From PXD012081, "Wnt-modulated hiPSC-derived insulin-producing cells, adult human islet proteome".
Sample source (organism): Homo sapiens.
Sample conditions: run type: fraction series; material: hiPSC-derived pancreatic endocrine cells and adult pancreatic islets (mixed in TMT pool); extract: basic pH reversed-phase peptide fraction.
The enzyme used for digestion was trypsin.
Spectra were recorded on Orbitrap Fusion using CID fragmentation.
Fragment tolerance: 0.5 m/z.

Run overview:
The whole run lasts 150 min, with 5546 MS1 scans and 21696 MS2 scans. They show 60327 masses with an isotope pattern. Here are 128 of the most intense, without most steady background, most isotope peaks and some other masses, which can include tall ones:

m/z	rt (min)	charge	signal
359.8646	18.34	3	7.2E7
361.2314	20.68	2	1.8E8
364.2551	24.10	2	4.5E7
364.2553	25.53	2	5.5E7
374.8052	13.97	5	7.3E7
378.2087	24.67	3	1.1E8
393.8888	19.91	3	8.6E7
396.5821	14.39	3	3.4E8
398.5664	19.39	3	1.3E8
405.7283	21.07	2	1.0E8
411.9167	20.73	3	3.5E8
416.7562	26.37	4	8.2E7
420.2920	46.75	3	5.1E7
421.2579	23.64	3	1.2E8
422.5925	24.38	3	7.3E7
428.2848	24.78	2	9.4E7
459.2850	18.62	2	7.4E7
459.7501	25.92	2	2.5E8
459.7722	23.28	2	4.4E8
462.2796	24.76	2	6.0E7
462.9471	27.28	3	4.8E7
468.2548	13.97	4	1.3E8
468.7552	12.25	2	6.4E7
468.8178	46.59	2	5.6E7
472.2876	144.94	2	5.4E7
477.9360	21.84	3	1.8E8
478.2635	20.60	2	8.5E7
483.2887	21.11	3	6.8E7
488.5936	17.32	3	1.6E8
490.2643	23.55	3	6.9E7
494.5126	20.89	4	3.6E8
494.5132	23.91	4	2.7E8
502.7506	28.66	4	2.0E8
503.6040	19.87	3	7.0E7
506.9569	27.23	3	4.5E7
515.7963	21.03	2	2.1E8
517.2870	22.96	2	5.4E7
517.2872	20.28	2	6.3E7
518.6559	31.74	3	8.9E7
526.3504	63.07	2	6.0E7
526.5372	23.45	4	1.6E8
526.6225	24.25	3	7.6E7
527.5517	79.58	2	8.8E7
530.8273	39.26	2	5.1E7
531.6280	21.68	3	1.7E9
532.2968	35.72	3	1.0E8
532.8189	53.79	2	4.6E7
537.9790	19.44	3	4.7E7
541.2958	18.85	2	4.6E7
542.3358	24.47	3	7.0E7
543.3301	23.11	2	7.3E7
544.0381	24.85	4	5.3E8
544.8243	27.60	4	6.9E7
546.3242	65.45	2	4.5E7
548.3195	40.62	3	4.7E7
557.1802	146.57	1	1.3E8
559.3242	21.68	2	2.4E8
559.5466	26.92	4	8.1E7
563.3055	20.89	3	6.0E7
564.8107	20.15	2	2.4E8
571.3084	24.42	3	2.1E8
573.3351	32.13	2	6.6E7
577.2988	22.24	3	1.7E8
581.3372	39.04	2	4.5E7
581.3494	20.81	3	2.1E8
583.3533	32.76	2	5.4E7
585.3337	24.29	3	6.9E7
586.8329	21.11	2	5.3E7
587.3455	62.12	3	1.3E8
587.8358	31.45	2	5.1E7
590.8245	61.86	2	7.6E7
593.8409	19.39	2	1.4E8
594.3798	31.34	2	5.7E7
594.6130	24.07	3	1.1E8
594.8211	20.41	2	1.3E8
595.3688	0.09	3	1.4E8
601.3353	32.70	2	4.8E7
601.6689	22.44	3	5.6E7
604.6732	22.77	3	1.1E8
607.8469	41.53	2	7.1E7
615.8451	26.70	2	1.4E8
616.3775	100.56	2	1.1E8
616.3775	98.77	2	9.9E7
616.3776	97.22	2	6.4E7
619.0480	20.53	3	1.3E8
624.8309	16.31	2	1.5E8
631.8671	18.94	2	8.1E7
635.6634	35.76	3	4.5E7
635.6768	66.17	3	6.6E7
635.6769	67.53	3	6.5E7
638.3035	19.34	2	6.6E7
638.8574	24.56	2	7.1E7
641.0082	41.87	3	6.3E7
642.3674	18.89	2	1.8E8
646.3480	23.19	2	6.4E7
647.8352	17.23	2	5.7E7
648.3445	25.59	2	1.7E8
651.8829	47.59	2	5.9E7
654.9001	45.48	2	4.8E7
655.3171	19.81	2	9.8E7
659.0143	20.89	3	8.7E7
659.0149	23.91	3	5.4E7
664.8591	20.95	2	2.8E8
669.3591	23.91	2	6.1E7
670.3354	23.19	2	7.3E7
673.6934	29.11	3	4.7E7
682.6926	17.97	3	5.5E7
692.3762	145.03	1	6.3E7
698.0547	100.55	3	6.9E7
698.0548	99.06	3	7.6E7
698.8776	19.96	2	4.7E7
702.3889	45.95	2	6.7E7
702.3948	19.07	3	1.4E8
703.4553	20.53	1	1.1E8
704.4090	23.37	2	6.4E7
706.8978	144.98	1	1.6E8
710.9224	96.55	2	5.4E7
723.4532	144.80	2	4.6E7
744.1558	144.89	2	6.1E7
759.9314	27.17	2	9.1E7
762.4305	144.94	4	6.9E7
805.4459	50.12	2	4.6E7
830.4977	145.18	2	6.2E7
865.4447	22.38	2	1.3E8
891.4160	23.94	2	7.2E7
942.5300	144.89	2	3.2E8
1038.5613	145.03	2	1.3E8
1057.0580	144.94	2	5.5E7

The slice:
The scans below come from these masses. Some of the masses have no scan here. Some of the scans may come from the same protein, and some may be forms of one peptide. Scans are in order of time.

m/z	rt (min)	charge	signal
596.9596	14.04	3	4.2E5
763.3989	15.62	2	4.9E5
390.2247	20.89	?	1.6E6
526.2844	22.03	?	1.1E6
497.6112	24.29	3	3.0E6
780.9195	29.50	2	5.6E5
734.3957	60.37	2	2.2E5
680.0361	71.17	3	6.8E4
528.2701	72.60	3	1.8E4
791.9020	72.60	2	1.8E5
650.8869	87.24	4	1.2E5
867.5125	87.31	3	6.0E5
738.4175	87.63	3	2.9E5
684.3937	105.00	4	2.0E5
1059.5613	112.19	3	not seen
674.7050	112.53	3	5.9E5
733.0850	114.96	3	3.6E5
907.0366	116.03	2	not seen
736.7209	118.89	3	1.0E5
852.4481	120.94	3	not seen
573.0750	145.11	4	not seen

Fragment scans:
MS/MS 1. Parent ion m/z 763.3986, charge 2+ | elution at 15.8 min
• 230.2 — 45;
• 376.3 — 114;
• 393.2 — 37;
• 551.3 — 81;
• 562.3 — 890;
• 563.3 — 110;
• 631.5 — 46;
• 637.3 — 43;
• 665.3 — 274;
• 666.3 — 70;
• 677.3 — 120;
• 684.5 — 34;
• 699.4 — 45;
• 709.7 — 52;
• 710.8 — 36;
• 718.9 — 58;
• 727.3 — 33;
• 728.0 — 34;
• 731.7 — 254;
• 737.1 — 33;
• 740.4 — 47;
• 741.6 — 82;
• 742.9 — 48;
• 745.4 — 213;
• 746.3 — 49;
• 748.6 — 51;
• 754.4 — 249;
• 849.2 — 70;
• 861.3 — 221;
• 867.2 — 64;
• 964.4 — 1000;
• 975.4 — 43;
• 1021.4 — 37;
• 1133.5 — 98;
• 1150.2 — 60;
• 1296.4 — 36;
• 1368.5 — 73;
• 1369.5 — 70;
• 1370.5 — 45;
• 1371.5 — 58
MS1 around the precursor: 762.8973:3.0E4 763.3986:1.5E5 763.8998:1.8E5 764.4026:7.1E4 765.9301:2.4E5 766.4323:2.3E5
What each peak is:
376.3 → y1
393.2 → b1
551.3 → b3
562.3 → y3
563.3 → y3 isotope
637.3 → a4
665.3 → b4
666.3 → b4 isotope
677.3 → y4
745.4 → b5-NH3
754.4 → parent-H2O++
849.2 → b6
861.3 → y6
964.4 → b7
975.4 → y7
1021.4 → b8
1133.5 → y9
Possible sequences: {"[TMT6plex]-YGTNPSN[Deamidated]GEK[TMT6plex]": 0.99}
Protein: RING-type E3 ubiquitin-protein ligase PPIL2 (PPIL2, Q13356)

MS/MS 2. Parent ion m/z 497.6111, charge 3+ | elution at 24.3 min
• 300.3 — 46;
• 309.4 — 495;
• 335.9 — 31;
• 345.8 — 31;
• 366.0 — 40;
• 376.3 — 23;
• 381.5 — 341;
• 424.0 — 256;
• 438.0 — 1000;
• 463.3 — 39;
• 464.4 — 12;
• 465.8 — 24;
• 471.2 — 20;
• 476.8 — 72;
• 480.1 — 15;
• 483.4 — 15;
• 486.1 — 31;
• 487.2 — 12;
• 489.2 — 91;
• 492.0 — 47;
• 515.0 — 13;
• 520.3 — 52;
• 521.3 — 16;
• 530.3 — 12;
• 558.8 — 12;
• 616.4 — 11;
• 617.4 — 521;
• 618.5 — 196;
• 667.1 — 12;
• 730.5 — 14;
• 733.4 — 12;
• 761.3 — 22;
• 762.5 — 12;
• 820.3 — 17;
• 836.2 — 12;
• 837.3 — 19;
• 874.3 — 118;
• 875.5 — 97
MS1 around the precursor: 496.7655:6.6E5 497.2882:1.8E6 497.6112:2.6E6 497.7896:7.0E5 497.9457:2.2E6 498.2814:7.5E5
What each peak is:
300.3 → y4-H2O++
309.4 → y4++
345.8 → b3++
366.0 → y5++
376.3 → y1
381.5 → b4++
438.0 → b5++
463.3 → y2
464.4 → y2 isotope
486.1 → b6++
520.3 → y3
521.3 → y3 isotope
617.4 → y4
618.5 → y4 isotope
761.3 → b4
874.3 → b5
Possible sequences: {"[TMT6plex]-YHC[Carbamidomethyl]AIPGSK[TMT6plex]": 0.99}
Protein: Intermembrane lipid transfer protein VPS13C (VPS13C, Q709C8)

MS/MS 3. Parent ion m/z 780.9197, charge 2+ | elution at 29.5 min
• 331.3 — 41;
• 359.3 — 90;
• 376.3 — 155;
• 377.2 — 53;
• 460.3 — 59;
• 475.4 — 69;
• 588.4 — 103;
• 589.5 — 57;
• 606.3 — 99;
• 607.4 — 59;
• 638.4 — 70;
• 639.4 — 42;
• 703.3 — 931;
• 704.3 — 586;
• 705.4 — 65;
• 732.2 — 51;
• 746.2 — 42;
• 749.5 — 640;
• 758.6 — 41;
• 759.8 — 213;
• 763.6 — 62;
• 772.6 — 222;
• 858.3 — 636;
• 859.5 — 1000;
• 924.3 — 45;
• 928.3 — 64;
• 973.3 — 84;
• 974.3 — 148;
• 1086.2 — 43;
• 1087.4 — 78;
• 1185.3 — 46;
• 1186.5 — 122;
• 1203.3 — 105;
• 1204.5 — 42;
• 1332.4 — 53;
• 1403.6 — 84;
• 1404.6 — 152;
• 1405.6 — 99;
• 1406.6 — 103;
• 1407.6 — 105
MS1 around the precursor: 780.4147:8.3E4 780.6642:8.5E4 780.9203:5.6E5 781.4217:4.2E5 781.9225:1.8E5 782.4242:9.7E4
What each peak is:
331.3 → a1
359.3 → b1
376.3 → y1
377.2 → y1 isotope
460.3 → b2
475.4 → y2
588.4 → b3
638.4 → y3
703.3 → b4
858.3 → y5
Possible sequences: {"[TMT6plex]-ETQN[Deamidated]GYYVK[TMT6plex]": 0.98}
Protein: Neuropilin-2 (NRP2, O60462)

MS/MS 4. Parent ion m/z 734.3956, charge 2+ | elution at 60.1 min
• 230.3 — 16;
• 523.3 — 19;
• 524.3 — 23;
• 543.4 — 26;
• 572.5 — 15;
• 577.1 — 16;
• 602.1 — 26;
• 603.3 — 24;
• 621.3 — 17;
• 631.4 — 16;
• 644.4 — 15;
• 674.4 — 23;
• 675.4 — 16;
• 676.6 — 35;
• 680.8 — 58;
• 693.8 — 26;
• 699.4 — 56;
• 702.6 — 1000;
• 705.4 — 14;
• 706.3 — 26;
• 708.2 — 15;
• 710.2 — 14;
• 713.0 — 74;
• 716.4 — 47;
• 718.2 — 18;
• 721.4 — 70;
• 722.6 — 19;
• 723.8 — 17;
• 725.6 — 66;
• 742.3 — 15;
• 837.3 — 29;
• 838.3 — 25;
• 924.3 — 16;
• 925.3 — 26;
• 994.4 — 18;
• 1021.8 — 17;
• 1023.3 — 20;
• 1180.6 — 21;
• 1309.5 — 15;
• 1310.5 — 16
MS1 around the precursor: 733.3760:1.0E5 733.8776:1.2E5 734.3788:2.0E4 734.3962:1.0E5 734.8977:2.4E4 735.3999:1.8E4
What each peak is:
721.4 → y6
725.6 → parent-H2O++
Possible sequences: {"[TMT6plex]-AVSIM[Oxidation]GNEVFR": 0.60}
Protein: Intermembrane lipid transfer protein VPS13C (VPS13C, Q709C8), if the peptide is right

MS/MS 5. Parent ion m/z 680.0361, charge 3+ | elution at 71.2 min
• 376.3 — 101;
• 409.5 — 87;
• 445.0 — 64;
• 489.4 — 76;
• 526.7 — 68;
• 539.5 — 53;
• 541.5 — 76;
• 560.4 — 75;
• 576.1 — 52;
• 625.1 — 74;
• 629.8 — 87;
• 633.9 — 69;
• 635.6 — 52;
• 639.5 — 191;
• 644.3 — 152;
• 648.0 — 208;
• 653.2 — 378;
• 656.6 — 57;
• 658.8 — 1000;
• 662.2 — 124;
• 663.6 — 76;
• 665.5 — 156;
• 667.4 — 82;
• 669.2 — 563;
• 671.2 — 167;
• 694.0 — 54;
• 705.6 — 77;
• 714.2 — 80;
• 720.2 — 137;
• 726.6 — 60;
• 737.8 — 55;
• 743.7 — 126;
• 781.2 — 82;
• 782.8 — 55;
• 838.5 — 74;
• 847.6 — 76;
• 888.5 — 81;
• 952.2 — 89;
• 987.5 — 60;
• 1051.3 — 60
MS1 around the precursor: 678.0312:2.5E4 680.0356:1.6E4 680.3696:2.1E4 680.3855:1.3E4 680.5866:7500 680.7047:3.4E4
What each peak is:
409.5 → b5++
526.7 → y9++
541.5 → b3
576.1 → y10++
726.6 → b11++
838.5 → y7
847.6 → b13++
888.5 → b6
987.5 → b7
Possible sequences: {"[TMT6plex]-TPLM[Oxidation]EAVVNNHLEVAR": 0.90}
Protein: Histone-lysine N-methyltransferase EHMT2 (EHMT2, Q96KQ7)

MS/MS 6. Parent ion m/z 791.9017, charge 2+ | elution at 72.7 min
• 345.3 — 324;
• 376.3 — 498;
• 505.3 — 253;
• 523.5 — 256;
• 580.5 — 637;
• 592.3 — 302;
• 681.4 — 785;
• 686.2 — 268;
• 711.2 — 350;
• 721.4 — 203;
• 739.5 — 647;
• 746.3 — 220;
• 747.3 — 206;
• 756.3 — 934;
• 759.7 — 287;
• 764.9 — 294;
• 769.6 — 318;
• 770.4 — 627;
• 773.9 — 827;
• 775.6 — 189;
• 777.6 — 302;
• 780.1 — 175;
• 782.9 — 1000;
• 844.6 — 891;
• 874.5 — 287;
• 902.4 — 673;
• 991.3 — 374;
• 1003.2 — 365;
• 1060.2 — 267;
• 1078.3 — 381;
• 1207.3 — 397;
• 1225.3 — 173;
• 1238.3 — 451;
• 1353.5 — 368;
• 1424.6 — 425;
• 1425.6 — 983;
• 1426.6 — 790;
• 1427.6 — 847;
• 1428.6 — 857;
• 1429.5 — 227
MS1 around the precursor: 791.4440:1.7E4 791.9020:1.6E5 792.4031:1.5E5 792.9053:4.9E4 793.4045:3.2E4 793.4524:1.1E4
What each peak is:
345.3 → b1
376.3 → y1
505.3 → b2
523.5 → y2
580.5 → y3
592.3 → b3
681.4 → y4
721.4 → b4-H2O
739.5 → b4
782.9 → parent-H2O++
844.6 → y5
874.5 → a5
902.4 → b5
991.3 → y6
1060.2 → b7
1238.3 → y8
Possible sequences: {"[TMT6plex]-DC[Carbamidomethyl]SFYTGFK[TMT6plex]": 0.99}
Protein: Zinc finger protein 462 (ZNF462, Q96JM2)

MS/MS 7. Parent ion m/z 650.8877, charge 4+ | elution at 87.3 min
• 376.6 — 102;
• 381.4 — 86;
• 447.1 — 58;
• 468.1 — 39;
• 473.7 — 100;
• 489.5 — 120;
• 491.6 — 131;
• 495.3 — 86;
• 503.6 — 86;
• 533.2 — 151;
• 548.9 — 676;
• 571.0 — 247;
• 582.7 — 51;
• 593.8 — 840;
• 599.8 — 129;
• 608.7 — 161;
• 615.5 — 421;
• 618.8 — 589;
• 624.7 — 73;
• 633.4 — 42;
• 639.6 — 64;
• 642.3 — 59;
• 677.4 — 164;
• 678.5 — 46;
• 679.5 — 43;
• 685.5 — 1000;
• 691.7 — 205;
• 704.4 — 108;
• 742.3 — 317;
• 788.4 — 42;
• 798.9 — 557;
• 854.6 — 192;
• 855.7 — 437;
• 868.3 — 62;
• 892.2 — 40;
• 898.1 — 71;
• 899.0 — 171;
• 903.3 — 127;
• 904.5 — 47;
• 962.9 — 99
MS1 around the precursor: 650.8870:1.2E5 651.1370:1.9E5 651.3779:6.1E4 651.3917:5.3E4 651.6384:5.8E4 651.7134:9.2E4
What each peak is:
376.6 → y1
447.1 → y6++
491.6 → y2
503.6 → y7++
593.8 → b7++
642.3 → b8++
677.4 → y4
678.5 → y4 isotope
742.3 → b10++
798.9 → b11++
899.0 → b13++
962.9 → b14++
Possible sequences: {"[TMT6plex]-QVGNVTK[TMT6plex]PTVIISQEGDK[TMT6plex]": 0.98}
Protein: Fatty acid-binding protein, brain (FABP7, O15540)

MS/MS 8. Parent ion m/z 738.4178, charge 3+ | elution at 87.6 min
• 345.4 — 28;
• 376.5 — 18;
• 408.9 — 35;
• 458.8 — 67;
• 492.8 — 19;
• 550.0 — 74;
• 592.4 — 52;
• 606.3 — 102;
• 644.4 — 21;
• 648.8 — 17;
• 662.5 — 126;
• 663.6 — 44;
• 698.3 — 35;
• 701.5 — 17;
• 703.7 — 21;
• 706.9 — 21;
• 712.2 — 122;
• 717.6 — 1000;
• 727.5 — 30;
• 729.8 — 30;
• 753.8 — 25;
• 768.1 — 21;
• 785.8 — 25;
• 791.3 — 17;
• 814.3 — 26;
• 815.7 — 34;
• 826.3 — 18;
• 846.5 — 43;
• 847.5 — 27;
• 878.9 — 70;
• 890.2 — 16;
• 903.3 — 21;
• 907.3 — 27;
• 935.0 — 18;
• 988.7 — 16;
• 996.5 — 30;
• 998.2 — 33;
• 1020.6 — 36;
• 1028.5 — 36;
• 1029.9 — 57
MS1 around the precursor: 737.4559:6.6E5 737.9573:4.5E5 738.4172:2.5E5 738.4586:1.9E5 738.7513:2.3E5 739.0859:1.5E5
What each peak is:
606.3 → b7++
644.4 → y6
662.5 → b8++
712.2 → b9++
815.7 → b3
907.3 → b13++
Possible sequences: {"[TMT6plex]-DLK[TMT6plex]PANILVM[Oxidation]GEGPER": 0.99}
Protein: Cyclin-dependent kinase 8 (CDK8, P49336) (or a close relative)

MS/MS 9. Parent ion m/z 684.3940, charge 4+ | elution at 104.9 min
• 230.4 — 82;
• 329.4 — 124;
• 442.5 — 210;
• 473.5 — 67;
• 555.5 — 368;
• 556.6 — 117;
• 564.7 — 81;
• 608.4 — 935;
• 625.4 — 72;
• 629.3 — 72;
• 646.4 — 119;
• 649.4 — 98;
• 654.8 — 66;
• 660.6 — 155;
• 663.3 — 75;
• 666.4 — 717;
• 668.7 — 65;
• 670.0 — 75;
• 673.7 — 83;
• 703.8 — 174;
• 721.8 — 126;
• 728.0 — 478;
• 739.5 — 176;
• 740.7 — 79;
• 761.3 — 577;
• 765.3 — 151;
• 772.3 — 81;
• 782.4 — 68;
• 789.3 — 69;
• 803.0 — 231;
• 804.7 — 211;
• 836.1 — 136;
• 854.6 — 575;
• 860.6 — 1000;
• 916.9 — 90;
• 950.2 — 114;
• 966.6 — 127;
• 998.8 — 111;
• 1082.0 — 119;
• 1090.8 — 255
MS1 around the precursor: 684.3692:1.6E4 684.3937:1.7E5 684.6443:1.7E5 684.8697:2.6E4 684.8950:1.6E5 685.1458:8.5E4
What each peak is:
329.4 → b1
442.5 → b2
555.5 → b3
556.6 → b3 isotope
564.7 → y9++
666.4 → y15+++
703.8 → b9++
739.5 → b5
740.7 → b5 isotope
761.3 → b10++
765.3 → y18+++
789.3 → y6
803.0 → y19+++
804.7 → b11++
854.6 → b19+++
916.9 → b13++
950.2 → y14++
998.8 → y15++
1082.0 → b16++ or y17-H2O++
1090.8 → y17++
Possible sequences: {"[TMT6plex]-VIIPSPPK[TMT6plex]DDSPQLSEELRR": 0.99}
Protein: Zinc finger protein 462 (ZNF462, Q96JM2)

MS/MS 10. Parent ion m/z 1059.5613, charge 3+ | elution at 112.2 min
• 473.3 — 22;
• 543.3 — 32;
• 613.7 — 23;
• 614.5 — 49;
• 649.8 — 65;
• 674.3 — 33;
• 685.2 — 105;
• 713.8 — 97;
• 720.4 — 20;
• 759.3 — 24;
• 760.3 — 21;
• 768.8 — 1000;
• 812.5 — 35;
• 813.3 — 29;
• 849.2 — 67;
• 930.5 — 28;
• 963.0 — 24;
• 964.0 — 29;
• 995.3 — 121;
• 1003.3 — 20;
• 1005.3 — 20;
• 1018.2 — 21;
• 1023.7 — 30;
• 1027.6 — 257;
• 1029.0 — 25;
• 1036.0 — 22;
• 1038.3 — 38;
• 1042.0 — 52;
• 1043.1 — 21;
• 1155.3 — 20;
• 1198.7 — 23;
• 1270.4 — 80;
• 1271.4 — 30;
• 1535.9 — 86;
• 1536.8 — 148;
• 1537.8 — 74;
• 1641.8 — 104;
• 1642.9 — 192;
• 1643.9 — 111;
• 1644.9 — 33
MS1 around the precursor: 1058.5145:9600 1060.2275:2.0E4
What each peak is:
473.3 → y2
543.3 → b3
674.3 → b4
713.8 → b14++
768.8 → y13++
812.5 → b16-H2O++
1027.6 → b8
1198.7 → a11
1535.9 → y13
1641.8 → b16
Possible sequences: {"[TMT6plex]-LLSMPGAQGAAAAGSEPPPATTSPEGQPK[TMT6plex]": 0.60}
Protein: Histone-lysine N-methyltransferase EHMT2 (EHMT2, Q96KQ7), if the peptide is right

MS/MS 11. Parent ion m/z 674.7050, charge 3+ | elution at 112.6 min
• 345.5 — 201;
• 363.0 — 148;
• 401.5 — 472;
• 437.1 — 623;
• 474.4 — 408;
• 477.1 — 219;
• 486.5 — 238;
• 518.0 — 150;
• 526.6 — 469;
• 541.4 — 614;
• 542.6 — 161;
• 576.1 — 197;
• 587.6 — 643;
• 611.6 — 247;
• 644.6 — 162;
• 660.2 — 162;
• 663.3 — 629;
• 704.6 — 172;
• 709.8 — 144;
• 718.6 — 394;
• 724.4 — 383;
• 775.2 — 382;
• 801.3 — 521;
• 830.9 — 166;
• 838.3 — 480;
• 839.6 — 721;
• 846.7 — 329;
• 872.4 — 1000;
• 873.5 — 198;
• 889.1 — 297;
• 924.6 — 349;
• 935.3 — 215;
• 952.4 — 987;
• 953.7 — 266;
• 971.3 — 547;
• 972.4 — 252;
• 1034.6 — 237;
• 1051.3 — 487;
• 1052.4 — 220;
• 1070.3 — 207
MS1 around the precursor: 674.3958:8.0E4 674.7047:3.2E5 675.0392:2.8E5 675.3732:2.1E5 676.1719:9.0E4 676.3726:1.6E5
Against scan 5, the neutral mass is about 15.99 Da lighter. Shared peaks include scan 5's b3, y7 and y10++. Moved by the same mass, divided by the ion's charge: scan 5's b6 to 872.4, b7 to 971.3, b11++ to 718.6, b13++ to 839.6.
What each peak is:
474.4 → y4
477.1 → y8++
541.4 → b3
542.6 → b3 isotope
576.1 → y10++
611.6 → y11++
709.8 → b11-NH3++ or b11-H2O++
718.6 → b11++
724.4 → y6
775.2 → b12++
801.3 → b5
830.9 → b13-NH3++ or b13-H2O++
838.3 → y7
839.6 → b13++
846.7 → y15++
872.4 → b6
873.5 → b6 isotope
889.1 → b14++
924.6 → b15++
952.4 → y8
971.3 → b7
972.4 → b7 isotope
1051.3 → y9
1052.4 → y9 isotope
Possible sequences: {"[TMT6plex]-TPLMEAVVNNHLEVAR": 0.99}
Protein: Histone-lysine N-methyltransferase EHMT2 (EHMT2, Q96KQ7)

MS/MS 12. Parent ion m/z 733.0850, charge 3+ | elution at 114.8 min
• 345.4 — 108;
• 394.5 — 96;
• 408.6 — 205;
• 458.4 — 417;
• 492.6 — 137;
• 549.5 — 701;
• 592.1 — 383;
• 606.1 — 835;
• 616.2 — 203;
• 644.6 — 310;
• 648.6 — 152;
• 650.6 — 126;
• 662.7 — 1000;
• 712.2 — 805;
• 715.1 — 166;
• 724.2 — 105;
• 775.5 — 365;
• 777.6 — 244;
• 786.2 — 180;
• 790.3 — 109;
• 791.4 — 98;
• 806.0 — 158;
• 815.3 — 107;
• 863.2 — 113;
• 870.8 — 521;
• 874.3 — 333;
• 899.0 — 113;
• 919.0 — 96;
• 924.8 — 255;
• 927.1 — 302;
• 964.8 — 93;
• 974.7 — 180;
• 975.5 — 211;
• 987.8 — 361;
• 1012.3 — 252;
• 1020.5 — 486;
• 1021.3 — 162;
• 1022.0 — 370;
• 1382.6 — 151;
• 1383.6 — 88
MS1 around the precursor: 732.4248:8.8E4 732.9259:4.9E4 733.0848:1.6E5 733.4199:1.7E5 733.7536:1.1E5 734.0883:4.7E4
Relative to scan 8, this peptide measures about 16.00 Da lighter. Shared peaks include that scan's b7++, b8++, b9++ and y6. Moved by the same mass, divided by the ion's charge: scan 8's b13++ to 899.0.
What each peak is:
345.4 → b1
408.6 → b3++
458.4 → y4 or b2
492.6 → b5++
549.5 → b6++
606.1 → b7++
644.6 → y6
662.7 → b8++
712.2 → b9++
775.5 → y7
777.6 → b10++
806.0 → b11++
870.8 → y14++ or b12++
874.3 → y8
899.0 → b13++
927.1 → y15++
987.8 → y9
1012.3 → b15++
1382.6 → y13
1383.6 → y13 isotope
Possible sequences: {"[TMT6plex]-DLK[TMT6plex]PANILVMGEGPER": 0.99}
Protein: Cyclin-dependent kinase 8 (CDK8, P49336) (or a close relative)

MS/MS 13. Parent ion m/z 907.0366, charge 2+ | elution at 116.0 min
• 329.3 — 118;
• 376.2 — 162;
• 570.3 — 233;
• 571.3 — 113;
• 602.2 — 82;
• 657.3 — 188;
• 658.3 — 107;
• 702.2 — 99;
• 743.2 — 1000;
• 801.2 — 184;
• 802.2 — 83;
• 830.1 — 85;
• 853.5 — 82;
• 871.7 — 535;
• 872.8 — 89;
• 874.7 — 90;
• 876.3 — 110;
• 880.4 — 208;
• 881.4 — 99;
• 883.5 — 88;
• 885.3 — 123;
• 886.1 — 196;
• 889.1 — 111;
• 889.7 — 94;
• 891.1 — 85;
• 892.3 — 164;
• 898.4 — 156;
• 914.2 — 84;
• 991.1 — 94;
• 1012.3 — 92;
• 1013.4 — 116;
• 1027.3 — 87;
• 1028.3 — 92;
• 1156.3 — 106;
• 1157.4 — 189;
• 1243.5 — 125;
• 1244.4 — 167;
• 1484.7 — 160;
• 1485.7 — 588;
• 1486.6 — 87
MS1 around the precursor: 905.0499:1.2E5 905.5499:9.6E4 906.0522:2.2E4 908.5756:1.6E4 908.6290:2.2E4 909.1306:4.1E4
What each peak is:
376.2 → y1
570.3 → y3
571.3 → y3 isotope
657.3 → y4
658.3 → y4 isotope
702.2 → b4
801.2 → b5
802.2 → b5 isotope
914.2 → b6
1012.3 → y7
1027.3 → b7
1156.3 → b8
1243.5 → b9
Possible sequences: {"[TMT6plex]-QIC[Carbamidomethyl]AVILESPPK[TMT6plex]": 0.99}
Protein: Poly(rC)-binding protein 4 (PCBP4, P57723)

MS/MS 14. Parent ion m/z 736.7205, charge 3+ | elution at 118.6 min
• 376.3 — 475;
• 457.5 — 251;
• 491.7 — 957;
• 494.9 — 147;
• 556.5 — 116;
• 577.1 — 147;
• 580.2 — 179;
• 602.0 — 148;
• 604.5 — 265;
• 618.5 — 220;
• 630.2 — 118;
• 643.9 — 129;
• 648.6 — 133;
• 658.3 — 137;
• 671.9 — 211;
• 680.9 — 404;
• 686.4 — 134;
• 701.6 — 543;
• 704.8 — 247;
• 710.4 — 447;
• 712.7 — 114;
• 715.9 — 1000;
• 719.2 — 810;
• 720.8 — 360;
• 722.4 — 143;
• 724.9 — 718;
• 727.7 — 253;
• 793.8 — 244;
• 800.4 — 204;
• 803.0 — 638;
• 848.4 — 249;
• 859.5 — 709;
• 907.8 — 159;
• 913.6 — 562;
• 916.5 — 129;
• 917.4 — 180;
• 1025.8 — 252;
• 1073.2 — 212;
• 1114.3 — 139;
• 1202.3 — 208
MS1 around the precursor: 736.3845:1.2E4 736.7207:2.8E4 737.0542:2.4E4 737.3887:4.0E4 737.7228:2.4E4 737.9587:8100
What each peak is:
376.3 → y1
494.9 → y7-H2O++
602.0 → b8++
604.5 → y3
630.2 → b9++
648.6 → y9++
658.3 → a4
671.9 → b10-H2O++
680.9 → b10++
686.4 → b4
704.8 → y10++
719.2 → y4
793.8 → b12-H2O++
800.4 → b5
803.0 → b12++
848.4 → y5
859.5 → b13++
913.6 → b6
917.4 → b14++
Possible sequences: {"[TMT6plex]-ILTENLC[Carbamidomethyl]EGTEDLDK[TMT6plex]": 0.99}
Protein: Intermembrane lipid transfer protein VPS13C (VPS13C, Q709C8)

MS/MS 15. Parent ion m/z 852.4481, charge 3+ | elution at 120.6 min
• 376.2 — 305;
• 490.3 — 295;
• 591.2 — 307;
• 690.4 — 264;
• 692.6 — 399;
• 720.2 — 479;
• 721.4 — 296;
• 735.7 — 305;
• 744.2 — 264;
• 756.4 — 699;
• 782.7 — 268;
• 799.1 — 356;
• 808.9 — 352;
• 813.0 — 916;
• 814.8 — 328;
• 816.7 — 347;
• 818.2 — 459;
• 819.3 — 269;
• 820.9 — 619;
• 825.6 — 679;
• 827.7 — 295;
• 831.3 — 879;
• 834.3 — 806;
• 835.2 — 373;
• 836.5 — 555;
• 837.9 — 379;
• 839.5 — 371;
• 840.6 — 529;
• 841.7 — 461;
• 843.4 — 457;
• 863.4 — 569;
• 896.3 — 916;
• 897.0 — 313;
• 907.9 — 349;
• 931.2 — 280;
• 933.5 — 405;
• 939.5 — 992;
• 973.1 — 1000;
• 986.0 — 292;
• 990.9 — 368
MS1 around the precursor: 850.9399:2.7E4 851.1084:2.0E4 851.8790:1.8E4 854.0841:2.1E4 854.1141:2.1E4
What each peak is:
376.2 → y1
690.4 → y4
692.6 → b9++
756.4 → b10++
813.0 → b11++
818.2 → y5 or b5
933.5 → b13++
990.9 → y14++ or b14++
Possible sequences: {"[TMT6plex]-TLMENQHWNQLIQDAQK[TMT6plex]": 0.85}
Protein: Probable helicase senataxin (SETX, Q7Z333)

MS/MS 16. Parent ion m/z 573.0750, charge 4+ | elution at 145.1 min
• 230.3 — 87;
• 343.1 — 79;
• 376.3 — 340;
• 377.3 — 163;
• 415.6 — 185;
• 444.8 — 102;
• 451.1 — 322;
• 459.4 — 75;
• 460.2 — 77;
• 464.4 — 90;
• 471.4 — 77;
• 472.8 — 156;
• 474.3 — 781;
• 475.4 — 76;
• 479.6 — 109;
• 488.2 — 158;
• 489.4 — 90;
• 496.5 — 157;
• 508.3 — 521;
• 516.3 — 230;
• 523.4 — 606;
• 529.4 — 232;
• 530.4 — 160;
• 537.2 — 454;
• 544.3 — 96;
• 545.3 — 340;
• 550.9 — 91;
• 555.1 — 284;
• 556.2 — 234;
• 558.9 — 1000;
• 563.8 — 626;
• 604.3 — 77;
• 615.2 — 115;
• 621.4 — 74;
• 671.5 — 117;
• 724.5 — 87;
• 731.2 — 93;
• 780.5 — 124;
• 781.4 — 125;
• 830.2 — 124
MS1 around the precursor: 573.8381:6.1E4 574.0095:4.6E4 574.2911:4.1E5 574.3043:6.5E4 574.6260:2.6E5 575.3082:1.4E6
What each peak is: none
Possible sequences: none found

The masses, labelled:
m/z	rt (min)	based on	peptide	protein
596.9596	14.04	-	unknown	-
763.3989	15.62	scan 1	[TMT6plex]-YGTNPSN[Deamidated]GEK[TMT6plex]	PPIL2
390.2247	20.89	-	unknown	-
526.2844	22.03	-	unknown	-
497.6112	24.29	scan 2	[TMT6plex]-YHC[Carbamidomethyl]AIPGSK[TMT6plex]	VPS13C
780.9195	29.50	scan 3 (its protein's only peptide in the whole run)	[TMT6plex]-ETQN[Deamidated]GYYVK[TMT6plex]	NRP2 (rests on one peptide)
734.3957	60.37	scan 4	[TMT6plex]-AVSIM[Oxidation]GNEVFR (uncertain)	VPS13C, if the peptide is right
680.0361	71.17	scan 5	[TMT6plex]-TPLM[Oxidation]EAVVNNHLEVAR	EHMT2
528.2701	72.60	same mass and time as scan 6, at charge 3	[TMT6plex]-DC[Carbamidomethyl]SFYTGFK[TMT6plex]	ZNF462
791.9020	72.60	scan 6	[TMT6plex]-DC[Carbamidomethyl]SFYTGFK[TMT6plex]	ZNF462
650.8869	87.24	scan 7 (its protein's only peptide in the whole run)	[TMT6plex]-QVGNVTK[TMT6plex]PTVIISQEGDK[TMT6plex]	FABP7 (rests on one peptide)
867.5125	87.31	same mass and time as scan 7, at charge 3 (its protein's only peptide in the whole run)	[TMT6plex]-QVGNVTK[TMT6plex]PTVIISQEGDK[TMT6plex]	FABP7 (rests on one peptide)
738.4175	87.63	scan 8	[TMT6plex]-DLK[TMT6plex]PANILVM[Oxidation]GEGPER	CDK8 (or a close relative)
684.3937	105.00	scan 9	[TMT6plex]-VIIPSPPK[TMT6plex]DDSPQLSEELRR	ZNF462
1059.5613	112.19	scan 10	[TMT6plex]-LLSMPGAQGAAAAGSEPPPATTSPEGQPK[TMT6plex] (uncertain)	EHMT2, if the peptide is right
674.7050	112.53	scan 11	[TMT6plex]-TPLMEAVVNNHLEVAR	EHMT2
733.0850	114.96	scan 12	[TMT6plex]-DLK[TMT6plex]PANILVMGEGPER	CDK8 (or a close relative)
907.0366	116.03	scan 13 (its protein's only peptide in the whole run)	[TMT6plex]-QIC[Carbamidomethyl]AVILESPPK[TMT6plex]	PCBP4 (rests on one peptide)
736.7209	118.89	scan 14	[TMT6plex]-ILTENLC[Carbamidomethyl]EGTEDLDK[TMT6plex]	VPS13C
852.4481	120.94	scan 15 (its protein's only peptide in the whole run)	[TMT6plex]-TLMENQHWNQLIQDAQK[TMT6plex]	SETX (rests on one peptide)
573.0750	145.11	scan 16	unknown	-

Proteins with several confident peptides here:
- Scans 2 and 14: 2 peptides of Intermembrane lipid transfer protein VPS13C (VPS13C, Q709C8). These scans cover residues 1366-1380 and 3634-3642 of its 3753 residues. Scan 4 may belong here too.
- Scans 6 and 9: 2 peptides of Zinc finger protein 462 (ZNF462, Q96JM2). These scans cover residues 1743-1762 and 2224-2232 of its 2506 residues.